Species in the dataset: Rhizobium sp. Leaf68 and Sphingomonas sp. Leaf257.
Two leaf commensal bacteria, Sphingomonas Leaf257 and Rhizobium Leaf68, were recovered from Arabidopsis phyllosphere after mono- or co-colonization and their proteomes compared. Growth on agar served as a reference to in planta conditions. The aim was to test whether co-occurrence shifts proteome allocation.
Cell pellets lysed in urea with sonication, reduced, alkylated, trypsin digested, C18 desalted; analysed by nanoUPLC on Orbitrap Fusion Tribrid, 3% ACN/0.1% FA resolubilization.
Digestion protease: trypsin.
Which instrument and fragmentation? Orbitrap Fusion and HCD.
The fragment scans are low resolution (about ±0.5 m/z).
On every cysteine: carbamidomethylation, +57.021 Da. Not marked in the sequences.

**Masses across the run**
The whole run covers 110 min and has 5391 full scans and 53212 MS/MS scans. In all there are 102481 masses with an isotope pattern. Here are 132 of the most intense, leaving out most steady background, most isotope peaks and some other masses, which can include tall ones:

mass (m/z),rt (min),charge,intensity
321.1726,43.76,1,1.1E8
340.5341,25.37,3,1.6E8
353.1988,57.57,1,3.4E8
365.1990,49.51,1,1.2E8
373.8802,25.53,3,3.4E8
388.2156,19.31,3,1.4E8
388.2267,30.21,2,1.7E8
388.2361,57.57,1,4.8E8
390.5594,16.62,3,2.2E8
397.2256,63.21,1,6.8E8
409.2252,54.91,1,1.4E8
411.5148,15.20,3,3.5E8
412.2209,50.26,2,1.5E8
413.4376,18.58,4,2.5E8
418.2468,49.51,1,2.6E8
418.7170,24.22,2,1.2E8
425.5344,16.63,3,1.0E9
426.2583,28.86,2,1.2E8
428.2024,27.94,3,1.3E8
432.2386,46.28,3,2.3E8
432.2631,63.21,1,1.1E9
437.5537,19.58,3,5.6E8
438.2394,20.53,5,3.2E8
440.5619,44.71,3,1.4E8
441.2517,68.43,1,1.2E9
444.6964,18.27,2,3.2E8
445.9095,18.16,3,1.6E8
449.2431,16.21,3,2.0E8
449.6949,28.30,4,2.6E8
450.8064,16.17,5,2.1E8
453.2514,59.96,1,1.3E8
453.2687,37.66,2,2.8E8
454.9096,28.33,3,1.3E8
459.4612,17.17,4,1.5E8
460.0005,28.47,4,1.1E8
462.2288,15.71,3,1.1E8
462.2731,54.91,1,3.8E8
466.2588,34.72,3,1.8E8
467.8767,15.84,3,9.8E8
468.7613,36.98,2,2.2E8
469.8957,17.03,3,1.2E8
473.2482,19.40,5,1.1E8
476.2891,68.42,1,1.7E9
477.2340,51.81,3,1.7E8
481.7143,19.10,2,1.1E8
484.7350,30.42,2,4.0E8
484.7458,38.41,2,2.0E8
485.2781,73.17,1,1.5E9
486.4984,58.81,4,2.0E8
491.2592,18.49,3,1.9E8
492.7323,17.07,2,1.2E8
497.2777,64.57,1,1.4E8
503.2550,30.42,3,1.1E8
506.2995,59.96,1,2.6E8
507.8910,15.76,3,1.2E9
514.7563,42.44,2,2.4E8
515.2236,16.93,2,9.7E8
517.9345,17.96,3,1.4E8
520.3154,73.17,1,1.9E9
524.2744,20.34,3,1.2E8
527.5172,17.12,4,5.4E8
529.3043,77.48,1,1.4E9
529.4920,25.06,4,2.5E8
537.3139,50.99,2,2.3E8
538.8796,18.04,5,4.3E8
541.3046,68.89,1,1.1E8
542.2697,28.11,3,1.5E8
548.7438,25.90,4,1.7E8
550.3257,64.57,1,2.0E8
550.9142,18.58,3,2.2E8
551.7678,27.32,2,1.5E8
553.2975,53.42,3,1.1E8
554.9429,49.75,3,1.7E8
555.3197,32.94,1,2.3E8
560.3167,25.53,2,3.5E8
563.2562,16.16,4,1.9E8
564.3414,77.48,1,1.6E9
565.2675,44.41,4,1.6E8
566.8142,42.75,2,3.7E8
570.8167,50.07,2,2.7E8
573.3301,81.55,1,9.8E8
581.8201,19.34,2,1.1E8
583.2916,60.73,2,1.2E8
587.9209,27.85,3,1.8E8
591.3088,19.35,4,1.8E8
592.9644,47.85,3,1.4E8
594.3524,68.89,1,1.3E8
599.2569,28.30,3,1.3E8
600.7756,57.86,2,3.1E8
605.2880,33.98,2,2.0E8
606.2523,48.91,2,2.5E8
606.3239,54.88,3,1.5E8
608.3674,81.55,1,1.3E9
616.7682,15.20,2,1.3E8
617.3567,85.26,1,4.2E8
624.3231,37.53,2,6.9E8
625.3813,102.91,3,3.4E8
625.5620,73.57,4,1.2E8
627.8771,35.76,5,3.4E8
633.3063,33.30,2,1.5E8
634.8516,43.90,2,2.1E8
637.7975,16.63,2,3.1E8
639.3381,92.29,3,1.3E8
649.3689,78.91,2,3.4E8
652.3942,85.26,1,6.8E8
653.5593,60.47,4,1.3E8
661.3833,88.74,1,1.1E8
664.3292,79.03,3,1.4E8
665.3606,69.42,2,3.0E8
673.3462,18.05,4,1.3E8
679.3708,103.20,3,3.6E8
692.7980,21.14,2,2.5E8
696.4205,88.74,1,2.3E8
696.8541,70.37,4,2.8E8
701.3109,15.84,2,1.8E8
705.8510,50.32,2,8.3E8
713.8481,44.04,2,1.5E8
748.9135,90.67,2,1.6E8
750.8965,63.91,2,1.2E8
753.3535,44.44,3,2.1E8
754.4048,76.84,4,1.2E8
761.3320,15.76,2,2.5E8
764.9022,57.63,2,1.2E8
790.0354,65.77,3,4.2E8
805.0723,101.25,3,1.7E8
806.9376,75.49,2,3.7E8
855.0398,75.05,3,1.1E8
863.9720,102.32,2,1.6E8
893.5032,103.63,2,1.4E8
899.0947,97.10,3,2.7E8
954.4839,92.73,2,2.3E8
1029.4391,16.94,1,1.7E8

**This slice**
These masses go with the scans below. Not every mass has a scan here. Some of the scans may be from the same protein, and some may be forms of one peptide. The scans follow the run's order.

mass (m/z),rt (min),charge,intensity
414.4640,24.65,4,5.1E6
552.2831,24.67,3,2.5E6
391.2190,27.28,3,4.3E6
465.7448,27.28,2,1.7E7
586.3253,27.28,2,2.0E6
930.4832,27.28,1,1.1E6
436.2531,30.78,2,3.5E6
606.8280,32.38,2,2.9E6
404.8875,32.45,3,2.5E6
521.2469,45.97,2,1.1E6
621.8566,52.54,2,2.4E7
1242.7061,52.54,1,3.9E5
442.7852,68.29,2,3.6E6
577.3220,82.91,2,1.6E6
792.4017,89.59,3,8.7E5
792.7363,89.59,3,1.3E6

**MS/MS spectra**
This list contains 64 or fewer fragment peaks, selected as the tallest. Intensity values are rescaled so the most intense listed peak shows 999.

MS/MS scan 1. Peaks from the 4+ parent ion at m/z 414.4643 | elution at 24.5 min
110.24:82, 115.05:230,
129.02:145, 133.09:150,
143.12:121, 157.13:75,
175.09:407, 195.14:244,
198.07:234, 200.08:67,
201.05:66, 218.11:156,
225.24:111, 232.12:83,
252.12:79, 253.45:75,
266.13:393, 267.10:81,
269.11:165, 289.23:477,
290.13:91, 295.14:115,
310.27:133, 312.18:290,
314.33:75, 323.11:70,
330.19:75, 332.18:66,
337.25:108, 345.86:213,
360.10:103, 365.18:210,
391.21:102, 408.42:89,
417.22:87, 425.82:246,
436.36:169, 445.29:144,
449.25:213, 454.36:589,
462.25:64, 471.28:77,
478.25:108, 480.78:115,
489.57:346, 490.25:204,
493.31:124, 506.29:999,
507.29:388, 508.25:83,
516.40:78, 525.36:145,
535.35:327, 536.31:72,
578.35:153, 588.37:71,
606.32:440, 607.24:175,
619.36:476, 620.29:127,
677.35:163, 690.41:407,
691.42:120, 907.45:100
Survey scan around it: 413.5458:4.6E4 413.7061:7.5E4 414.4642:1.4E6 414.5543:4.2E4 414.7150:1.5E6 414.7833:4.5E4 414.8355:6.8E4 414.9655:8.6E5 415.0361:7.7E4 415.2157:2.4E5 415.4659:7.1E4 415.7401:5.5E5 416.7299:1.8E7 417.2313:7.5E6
Interpretation: GHAVLGAAAGCAIGHHR (very strong, 99%)
From: Glycine zipper 2TM domain protein (HKX05_08650, A0A147HZZ1, Sphingomonas sanguinis)
Marked peaks: 175.09 = y(1) | 195.14 = b(2) | 225.24 = y(3)^2 | 266.13 = b(3) | 295.14 = y(2)-17 | 310.27 = y(5)^2 | 312.18 = y(2) | 330.19 = b(8)-18^2 | 337.25 = a(4) | 345.86 = y(6)^2 | 365.18 = b(4) | 425.82 = y(7)^2 | 449.25 = y(3) | 454.36 = y(8)^2 | 478.25 = b(5) | 489.57 = y(9)^2 | 506.29 = y(4) | 507.29 = y(4) 13C | 516.40 = y(10)-18^2 | 525.36 = y(10)^2 | 535.35 = b(6) | 536.31 = b(6) 13C | 578.35 = a(7) | 588.37 = b(7)-18 | 606.32 = b(7) | 607.24 = b(7) 13C | 619.36 = y(5) | 620.29 = y(5) 13C | 677.35 = b(8) | 690.41 = y(6) | 691.42 = y(6) 13C | 907.45 = y(8)

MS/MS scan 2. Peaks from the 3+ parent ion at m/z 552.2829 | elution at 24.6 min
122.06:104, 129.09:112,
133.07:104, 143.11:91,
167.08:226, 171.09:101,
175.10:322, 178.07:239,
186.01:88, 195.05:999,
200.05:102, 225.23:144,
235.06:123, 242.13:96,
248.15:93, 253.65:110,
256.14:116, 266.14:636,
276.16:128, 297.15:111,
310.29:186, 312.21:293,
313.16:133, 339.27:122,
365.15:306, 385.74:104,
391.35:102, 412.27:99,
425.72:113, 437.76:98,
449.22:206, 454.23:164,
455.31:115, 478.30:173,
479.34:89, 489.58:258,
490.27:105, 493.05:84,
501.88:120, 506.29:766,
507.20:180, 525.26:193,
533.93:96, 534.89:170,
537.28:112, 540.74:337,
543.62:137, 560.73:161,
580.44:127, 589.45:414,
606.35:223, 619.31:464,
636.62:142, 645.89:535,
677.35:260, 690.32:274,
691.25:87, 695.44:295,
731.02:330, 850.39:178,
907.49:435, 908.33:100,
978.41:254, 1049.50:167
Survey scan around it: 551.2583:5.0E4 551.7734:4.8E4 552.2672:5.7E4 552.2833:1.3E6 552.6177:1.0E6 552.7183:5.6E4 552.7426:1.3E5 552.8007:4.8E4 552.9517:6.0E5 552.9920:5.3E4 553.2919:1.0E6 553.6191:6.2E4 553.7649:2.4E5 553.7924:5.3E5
Same neutral mass as scan 1, in a different charge state and at about the same time. The peaks in common include that scan's y(4), y(5), y(5)^2, y(6), y(7)^2, y(8), y(8)^2 and y(10)^2.
Interpretation: GHAVLGAAAGCAIGHHR (very strong, 99%)
From: Glycine zipper 2TM domain protein (HKX05_08650, A0A147HZZ1, Sphingomonas sanguinis)
Marked peaks: 167.08 = a(2) | 175.10 = y(1) | 195.05 = b(2) | 225.23 = y(3)^2 | 253.65 = y(4)^2 | 266.14 = b(3) | 310.29 = y(5)^2 | 312.21 = y(2) | 339.27 = b(8)^2 | 365.15 = b(4) | 425.72 = y(7)^2 | 449.22 = y(3) | 454.23 = y(8)^2 | 478.30 = b(5) | 506.29 = y(4) | 507.20 = y(4) 13C | 525.26 = y(10)^2 | 560.73 = y(11)^2 | 589.45 = y(12)^2 | 606.35 = b(7) | 619.31 = y(5) | 645.89 = y(13)^2 | 677.35 = b(8) | 690.32 = y(6) | 691.25 = y(6) 13C | 695.44 = y(14)^2 | 731.02 = y(15)^2 | 850.39 = y(7) | 907.49 = y(8) | 908.33 = y(8) 13C | 978.41 = y(9) | 1049.50 = y(10)

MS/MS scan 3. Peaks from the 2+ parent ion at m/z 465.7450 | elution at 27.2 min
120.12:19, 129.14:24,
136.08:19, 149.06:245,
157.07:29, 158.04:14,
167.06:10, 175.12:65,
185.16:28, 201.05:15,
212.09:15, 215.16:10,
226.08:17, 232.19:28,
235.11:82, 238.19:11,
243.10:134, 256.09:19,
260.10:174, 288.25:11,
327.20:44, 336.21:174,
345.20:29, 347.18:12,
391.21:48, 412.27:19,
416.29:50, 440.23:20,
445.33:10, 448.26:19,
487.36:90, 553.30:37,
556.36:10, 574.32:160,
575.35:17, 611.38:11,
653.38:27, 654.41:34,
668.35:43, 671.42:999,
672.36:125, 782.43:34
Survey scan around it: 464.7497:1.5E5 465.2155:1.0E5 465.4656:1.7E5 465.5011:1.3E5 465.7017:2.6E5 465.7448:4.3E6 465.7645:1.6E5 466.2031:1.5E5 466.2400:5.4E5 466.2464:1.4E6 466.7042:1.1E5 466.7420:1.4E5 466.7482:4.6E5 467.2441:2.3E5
Interpretation: MQPSAALGR (very strong, 99%)
From: Aminotransferase (N4G62_09860, A0ABU5LQV4, Sphingomonas sanguinis)
Marked peaks: 157.07 = y(1)-18 | 175.12 = y(1) | 243.10 = b(2)-17 | 260.10 = b(2) | 336.21 = y(7)^2 | 345.20 = y(3) | 391.21 = y(8)-18^2 | 416.29 = y(4) | 487.36 = y(5) | 574.32 = y(6) | 575.35 = y(6) 13C | 653.38 = y(7)-18 | 654.41 = y(7)-17 | 671.42 = y(7) | 672.36 = y(7) 13C | 782.43 = y(8)-17

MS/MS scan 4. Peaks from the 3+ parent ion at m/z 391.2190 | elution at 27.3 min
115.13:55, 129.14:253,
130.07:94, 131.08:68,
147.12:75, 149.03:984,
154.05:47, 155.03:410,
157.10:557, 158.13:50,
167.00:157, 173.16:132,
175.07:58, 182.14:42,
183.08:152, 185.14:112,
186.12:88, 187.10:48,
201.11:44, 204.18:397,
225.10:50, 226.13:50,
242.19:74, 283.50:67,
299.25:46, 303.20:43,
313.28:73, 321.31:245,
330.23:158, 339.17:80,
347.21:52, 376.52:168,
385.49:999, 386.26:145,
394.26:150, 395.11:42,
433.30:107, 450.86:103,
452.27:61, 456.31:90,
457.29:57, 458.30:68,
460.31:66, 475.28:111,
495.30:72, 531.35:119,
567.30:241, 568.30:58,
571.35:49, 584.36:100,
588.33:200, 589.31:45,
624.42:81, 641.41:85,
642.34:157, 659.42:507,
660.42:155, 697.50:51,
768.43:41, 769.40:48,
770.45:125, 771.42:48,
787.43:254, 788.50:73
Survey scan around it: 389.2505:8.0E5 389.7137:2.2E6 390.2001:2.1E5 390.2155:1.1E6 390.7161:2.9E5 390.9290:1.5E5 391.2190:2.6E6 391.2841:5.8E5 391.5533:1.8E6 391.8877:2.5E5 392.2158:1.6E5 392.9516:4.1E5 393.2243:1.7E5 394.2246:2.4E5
Interpretation: EAAIQAIRDGK (very strong, 99%)
From: Aminotransferase (N4G62_09860, A0ABU5LQV4, Sphingomonas sanguinis)
Marked peaks: 129.14 = y(1)-18 | 147.12 = y(1) | 173.16 = a(2) | 183.08 = b(2)-18 | 201.11 = b(2) | 204.18 = y(2) | 321.31 = y(6)-18^2 | 330.23 = y(6)^2 | 385.49 = precursor-18^3 | 394.26 = y(7)^2 | 450.86 = y(8)^2 | 458.30 = y(4)-17 | 475.28 = y(4) | 495.30 = b(5)-18 | 567.30 = b(6)-17 | 568.30 = b(6)-17 13C | 571.35 = y(5)-17 | 584.36 = b(6) | 588.33 = y(5) | 589.31 = y(5) 13C | 641.41 = y(6)-18 | 642.34 = y(6)-17 | 659.42 = y(6) | 660.42 = y(6) 13C | 697.50 = b(7) | 770.45 = y(7)-17 | 771.42 = y(7)-17 13C | 787.43 = y(7) | 788.50 = y(7) 13C

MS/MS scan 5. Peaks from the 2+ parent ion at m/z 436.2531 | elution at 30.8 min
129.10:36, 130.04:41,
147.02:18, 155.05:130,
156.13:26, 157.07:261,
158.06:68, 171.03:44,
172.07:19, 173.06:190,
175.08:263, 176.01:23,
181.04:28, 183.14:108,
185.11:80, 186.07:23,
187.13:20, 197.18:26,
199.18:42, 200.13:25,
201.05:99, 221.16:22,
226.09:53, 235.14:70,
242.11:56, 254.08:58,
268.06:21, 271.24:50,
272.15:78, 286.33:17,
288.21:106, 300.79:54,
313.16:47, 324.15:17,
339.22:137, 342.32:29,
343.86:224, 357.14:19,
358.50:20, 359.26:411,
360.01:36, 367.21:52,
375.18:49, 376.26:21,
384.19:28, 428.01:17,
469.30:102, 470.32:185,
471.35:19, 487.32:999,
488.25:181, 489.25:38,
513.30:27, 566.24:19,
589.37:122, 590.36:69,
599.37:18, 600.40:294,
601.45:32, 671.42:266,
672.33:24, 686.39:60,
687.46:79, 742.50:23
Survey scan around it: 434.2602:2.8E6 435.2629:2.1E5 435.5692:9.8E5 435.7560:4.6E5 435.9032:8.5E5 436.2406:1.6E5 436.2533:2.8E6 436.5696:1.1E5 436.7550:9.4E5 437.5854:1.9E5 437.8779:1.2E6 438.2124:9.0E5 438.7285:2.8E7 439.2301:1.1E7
Against scan 4, the neutral mass is about 300.14 Da lighter. Recurring here: that scan's b(2). Moved by the same mass: scan 4's y(4) to 175.08 (y(1) here), y(5) to 288.21 (y(2) here), y(6) to 359.26 (y(3) here), y(7) to 487.32 (y(4) here).
Interpretation: EAAIQAIR (very strong, 98%)
From: Aminotransferase (N4G62_09860, A0ABU5LQV4, Sphingomonas sanguinis)
Marked peaks: 157.07 = y(1)-18 | 173.06 = a(2) | 175.08 = y(1) | 183.14 = b(2)-18 | 201.05 = b(2) | 254.08 = b(3)-18 | 271.24 = y(2)-17 | 272.15 = b(3) | 288.21 = y(2) | 342.32 = y(3)-17 | 359.26 = y(3) | 367.21 = b(4)-18 | 469.30 = y(4)-18 | 470.32 = y(4)-17 | 471.35 = y(4)-17 13C | 487.32 = y(4) | 488.25 = y(4) 13C | 513.30 = b(5) | 600.40 = y(5) | 601.45 = y(5) 13C | 671.42 = y(6) | 672.33 = y(6) 13C | 742.50 = y(7)

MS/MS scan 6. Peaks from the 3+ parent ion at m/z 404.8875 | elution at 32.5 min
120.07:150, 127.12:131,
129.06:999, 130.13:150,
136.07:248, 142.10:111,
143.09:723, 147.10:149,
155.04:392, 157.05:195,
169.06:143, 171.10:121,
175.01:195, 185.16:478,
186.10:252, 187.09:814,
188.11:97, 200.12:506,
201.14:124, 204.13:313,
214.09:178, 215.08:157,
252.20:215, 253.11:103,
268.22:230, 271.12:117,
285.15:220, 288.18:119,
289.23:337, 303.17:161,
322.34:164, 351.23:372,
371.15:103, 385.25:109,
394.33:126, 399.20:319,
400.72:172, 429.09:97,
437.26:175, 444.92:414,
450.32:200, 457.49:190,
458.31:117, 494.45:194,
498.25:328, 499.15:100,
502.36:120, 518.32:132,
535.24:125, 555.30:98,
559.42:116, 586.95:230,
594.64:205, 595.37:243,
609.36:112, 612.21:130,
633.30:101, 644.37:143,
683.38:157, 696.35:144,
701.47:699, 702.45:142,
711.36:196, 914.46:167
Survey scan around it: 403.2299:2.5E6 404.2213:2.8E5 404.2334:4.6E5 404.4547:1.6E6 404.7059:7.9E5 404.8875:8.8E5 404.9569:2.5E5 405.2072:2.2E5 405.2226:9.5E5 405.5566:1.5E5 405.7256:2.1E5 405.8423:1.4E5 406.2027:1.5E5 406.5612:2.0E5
Interpretation: GAAVGGVGGHFVGK (very strong, 99%)
From: Glycine zipper 2TM domain protein (HKX05_08650, A0A147HZZ1, Sphingomonas sanguinis)
Marked peaks: 120.07 = immonium F | 129.06 = b(2) | 147.10 = y(1) | 187.09 = y(2)-17 | 200.12 = b(3) | 204.13 = y(2) | 285.15 = b(8)^2 or y(3)-18 | 303.17 = y(3) | 351.23 = y(7)^2 | 385.25 = a(6) | 399.20 = precursor-18^3 | 400.72 = y(8)^2 | 450.32 = y(4) | 644.37 = y(6) | 701.47 = y(7) | 702.45 = y(7) 13C | 914.46 = y(10)

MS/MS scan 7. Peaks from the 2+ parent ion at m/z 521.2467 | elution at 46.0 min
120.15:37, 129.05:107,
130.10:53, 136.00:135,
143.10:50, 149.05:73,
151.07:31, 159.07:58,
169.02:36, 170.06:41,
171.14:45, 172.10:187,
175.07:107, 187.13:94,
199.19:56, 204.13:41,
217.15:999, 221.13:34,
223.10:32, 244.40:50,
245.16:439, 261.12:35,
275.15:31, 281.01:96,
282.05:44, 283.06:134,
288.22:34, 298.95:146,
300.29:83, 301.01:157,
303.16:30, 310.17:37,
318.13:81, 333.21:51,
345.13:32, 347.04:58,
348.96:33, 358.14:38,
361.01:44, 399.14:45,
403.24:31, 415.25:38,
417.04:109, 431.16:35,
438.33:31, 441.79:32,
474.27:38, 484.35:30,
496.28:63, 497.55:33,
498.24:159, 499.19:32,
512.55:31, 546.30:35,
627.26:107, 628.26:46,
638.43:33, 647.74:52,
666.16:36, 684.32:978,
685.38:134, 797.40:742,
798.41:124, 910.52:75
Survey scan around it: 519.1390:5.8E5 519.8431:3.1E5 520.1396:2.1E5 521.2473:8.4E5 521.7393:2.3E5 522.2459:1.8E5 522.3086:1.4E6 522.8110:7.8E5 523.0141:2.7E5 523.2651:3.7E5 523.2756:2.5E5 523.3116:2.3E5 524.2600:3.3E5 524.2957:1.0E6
Interpretation: MLIGEYCR (very strong, 99%)
From: Uncharacterized protein (N4G62_07890, A0ABU5LPU0, Sphingomonas sanguinis)
Marked peaks: 136.00 = immonium Y | 175.07 = y(1) | 217.15 = a(2) | 245.16 = b(2) | 318.13 = y(2)-17 | 358.14 = b(3) | 415.25 = b(4) | 498.24 = y(3) | 499.19 = y(3) 13C | 627.26 = y(4) | 628.26 = y(4) 13C | 684.32 = y(5) | 685.38 = y(5) 13C | 797.40 = y(6) | 798.41 = y(6) 13C | 910.52 = y(7)

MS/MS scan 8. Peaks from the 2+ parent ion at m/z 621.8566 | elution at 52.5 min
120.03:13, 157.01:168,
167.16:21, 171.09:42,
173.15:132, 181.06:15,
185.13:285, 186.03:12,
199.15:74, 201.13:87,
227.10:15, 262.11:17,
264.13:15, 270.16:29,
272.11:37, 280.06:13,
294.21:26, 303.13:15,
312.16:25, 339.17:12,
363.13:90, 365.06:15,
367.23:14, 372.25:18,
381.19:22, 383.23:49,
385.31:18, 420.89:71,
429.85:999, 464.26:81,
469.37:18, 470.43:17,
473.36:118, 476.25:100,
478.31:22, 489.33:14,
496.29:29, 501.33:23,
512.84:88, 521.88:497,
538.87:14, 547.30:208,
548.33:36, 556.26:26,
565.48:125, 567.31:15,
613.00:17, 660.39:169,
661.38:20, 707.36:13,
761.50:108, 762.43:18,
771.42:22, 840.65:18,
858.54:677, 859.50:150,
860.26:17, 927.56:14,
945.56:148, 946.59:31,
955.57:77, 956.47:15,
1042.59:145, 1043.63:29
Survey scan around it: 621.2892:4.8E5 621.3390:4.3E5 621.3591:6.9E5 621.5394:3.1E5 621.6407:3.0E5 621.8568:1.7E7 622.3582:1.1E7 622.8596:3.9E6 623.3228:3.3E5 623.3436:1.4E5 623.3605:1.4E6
Interpretation: ISPSPTLAITSR (very strong, 99%)
From: Aminotransferase (N4G62_09860, A0ABU5LQV4, Sphingomonas sanguinis)
Marked peaks: 173.15 = a(2) | 201.13 = b(2) | 262.11 = y(2) | 270.16 = a(3) | 363.13 = y(3) | 381.19 = y(7)^2 | 420.89 = y(8)-18^2 | 429.85 = y(8)^2 | 464.26 = b(5)-18 | 473.36 = y(9)^2 | 476.25 = y(4) | 512.84 = y(10)-18^2 | 521.88 = y(10)^2 | 547.30 = y(5) | 548.33 = y(5) 13C | 565.48 = y(11)^2 | 660.39 = y(6) | 661.38 = y(6) 13C | 761.50 = y(7) | 762.43 = y(7) 13C | 858.54 = y(8) | 859.50 = y(8) 13C | 945.56 = y(9) | 946.59 = y(9) 13C | 1042.59 = y(10) | 1043.63 = y(10) 13C

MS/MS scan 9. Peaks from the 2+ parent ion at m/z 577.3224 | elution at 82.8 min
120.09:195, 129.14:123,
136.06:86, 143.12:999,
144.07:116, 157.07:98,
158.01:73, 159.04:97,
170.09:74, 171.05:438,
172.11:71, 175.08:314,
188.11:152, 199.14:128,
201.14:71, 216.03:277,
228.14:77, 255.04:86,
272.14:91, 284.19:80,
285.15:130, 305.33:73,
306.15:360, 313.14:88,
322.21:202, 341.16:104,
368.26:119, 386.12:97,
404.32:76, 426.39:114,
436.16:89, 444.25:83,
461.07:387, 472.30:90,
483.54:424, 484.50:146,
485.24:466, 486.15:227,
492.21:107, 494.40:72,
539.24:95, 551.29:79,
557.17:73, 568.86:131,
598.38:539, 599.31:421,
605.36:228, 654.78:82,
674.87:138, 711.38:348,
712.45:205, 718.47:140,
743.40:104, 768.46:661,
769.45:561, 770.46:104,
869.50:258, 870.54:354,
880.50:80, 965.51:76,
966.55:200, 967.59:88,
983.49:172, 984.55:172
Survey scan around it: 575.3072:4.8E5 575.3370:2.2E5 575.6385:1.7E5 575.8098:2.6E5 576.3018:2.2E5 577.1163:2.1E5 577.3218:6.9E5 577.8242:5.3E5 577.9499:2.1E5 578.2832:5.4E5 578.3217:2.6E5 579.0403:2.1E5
Interpretation: GLNTGLLYFR (very strong, 99%)
From: Uncharacterized protein (N4G62_07890, A0ABU5LPU0, Sphingomonas sanguinis)
Marked peaks: 120.09 = immonium F | 136.06 = immonium Y | 143.12 = a(2) | 157.07 = y(1)-18 | 171.05 = b(2) | 175.08 = y(1) | 285.15 = b(3) | 322.21 = y(2) | 368.26 = b(4)-18 | 386.12 = b(4) | 485.24 = y(3) | 492.21 = y(8)^2 | 539.24 = b(6)-17 | 598.38 = y(4) | 711.38 = y(5) | 712.45 = y(5) 13C | 768.46 = y(6) | 869.50 = y(7) | 965.51 = y(8)-18 | 983.49 = y(8)

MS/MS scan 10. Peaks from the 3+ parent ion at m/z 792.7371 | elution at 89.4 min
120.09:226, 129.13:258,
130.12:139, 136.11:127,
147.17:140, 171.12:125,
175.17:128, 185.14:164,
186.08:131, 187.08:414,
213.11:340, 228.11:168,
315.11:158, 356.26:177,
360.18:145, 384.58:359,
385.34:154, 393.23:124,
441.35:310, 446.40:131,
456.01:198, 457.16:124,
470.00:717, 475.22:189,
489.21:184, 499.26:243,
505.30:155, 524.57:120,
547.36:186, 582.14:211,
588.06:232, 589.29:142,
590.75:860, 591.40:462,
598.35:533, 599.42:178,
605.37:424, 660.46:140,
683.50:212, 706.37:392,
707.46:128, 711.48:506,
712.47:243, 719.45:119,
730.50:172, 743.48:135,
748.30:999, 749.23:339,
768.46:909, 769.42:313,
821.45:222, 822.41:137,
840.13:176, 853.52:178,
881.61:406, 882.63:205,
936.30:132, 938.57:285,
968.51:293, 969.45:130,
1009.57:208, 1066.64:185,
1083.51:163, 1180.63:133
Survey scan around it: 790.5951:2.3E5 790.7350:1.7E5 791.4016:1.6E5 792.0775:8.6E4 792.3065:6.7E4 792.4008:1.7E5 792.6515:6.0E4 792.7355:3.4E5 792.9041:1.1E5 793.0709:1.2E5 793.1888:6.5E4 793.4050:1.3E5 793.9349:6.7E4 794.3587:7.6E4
Interpretation: RAGVDVIGLGAGEPDFDTPDFVK via the M+1 peak (very strong, 99%)
From: Aminotransferase (N4G62_09860, A0ABU5LQV4, Sphingomonas sanguinis)
Marked peaks: 120.09 = immonium F | 129.13 = a(1) or y(1)-18 | 147.17 = y(1) | 228.11 = b(2) or y(2)-18 | 356.26 = b(7)^2 or a(4) | 393.23 = y(3) | 441.35 = b(9)^2 | 470.00 = b(10)^2 | 499.26 = b(5) | 505.30 = b(11)^2 | 590.75 = y(10)^2 | 598.35 = b(6) or b(13)^2 | 605.37 = y(5) | 683.50 = a(7) | 706.37 = y(6) | 707.46 = y(6) 13C | 711.48 = b(7) | 712.47 = b(7) 13C | 719.45 = y(13)^2 | 748.30 = y(14)^2 | 768.46 = b(8) | 769.42 = b(8) 13C | 821.45 = y(7) | 822.41 = y(7) 13C | 853.52 = a(9) | 881.61 = b(9) | 882.63 = b(9) 13C | 938.57 = b(10) | 968.51 = y(8) | 969.45 = y(8) 13C | 1009.57 = b(11) | 1066.64 = b(12) | 1083.51 = y(9) | 1180.63 = y(10)

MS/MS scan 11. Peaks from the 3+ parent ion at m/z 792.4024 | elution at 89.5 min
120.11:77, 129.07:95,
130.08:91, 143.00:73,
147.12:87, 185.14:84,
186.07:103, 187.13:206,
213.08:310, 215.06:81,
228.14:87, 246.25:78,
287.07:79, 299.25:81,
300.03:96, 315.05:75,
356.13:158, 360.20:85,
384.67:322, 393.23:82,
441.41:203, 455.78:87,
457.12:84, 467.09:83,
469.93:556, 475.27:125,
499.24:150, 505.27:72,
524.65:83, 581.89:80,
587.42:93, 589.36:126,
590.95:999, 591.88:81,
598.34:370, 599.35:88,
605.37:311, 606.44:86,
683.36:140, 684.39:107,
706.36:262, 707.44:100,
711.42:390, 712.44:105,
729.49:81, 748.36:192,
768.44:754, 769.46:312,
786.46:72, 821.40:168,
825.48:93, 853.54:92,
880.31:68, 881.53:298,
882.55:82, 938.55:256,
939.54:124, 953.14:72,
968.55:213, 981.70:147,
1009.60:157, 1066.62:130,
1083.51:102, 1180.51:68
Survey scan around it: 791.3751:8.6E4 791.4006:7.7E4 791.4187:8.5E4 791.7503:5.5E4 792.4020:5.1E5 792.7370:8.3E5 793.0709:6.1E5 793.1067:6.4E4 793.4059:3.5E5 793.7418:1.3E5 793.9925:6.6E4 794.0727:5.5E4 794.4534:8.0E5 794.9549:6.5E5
Interpretation: RAGVDVIGLGAGEPDFDTPDFVK (very strong, 99%)
From: Aminotransferase (N4G62_09860, A0ABU5LQV4, Sphingomonas sanguinis)
Marked peaks: 120.11 = immonium F | 129.07 = y(1)-18 or a(1) | 143.00 = b(3)^2 | 147.12 = y(1) | 228.14 = b(2) | 246.25 = y(2) | 384.67 = b(8)^2 | 393.23 = y(3) | 441.41 = b(9)^2 | 469.93 = b(10)^2 | 499.24 = b(5) | 505.27 = b(11)^2 | 589.36 = b(13)-18^2 | 590.95 = y(10)^2 | 598.34 = b(6) or b(13)^2 | 605.37 = y(5) | 606.44 = y(5) 13C | 706.36 = y(6) | 707.44 = y(6) 13C | 711.42 = b(7) | 712.44 = b(7) 13C | 768.44 = b(8) | 769.46 = b(8) 13C | 786.46 = precursor-18^3 | 821.40 = y(7) | 853.54 = a(9) | 880.31 = y(17)-18^2 | 881.53 = b(9) | 882.55 = b(9) 13C | 938.55 = b(10) | 939.54 = b(10) 13C | 968.55 = y(8) | 1009.60 = b(11) | 1066.62 = b(12) | 1083.51 = y(9) | 1180.51 = y(10)

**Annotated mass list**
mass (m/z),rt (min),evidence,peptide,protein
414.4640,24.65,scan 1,GHAVLGAAAGCAIGHHR,Glycine zipper 2TM domain protein (A0A147HZZ1)
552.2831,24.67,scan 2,GHAVLGAAAGCAIGHHR,Glycine zipper 2TM domain protein (A0A147HZZ1)
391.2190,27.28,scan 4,EAAIQAIRDGK,Aminotransferase (A0ABU5LQV4)
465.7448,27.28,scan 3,MQPSAALGR,Aminotransferase (A0ABU5LQV4)
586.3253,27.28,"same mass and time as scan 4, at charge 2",EAAIQAIRDGK,Aminotransferase (A0ABU5LQV4)
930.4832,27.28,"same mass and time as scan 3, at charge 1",MQPSAALGR,Aminotransferase (A0ABU5LQV4)
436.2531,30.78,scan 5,EAAIQAIR,Aminotransferase (A0ABU5LQV4)
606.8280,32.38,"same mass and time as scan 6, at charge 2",GAAVGGVGGHFVGK,Glycine zipper 2TM domain protein (A0A147HZZ1)
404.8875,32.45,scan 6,GAAVGGVGGHFVGK,Glycine zipper 2TM domain protein (A0A147HZZ1)
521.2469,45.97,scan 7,MLIGEYCR,Uncharacterized protein (A0ABU5LPU0)
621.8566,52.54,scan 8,ISPSPTLAITSR,Aminotransferase (A0ABU5LQV4)
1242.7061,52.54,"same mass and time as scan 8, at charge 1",ISPSPTLAITSR,Aminotransferase (A0ABU5LQV4)
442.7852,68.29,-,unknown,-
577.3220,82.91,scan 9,GLNTGLLYFR,Uncharacterized protein (A0ABU5LPU0)
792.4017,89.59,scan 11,RAGVDVIGLGAGEPDFDTPDFVK,Aminotransferase (A0ABU5LQV4)
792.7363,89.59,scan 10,RAGVDVIGLGAGEPDFDTPDFVK via the M+1 peak,Aminotransferase (A0ABU5LQV4)

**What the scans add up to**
- Scans 1, 2 and 6: 2 peptides of Glycine zipper 2TM domain protein (HKX05_08650, A0A147HZZ1, Sphingomonas sanguinis). These scans cover residues 28-58 of its 73 residues.
- Scans 3, 4, 5, 8, 10 and 11: 5 peptides of Aminotransferase (N4G62_09860, A0ABU5LQV4, Sphingomonas sanguinis). These scans cover residues 1-21 and 27-60 of its 399 residues.
- Scans 7 and 9: 2 peptides of Uncharacterized protein (N4G62_07890, A0ABU5LPU0, Sphingomonas sanguinis). These scans cover residues 154-163 and 575-582 of its 740 residues.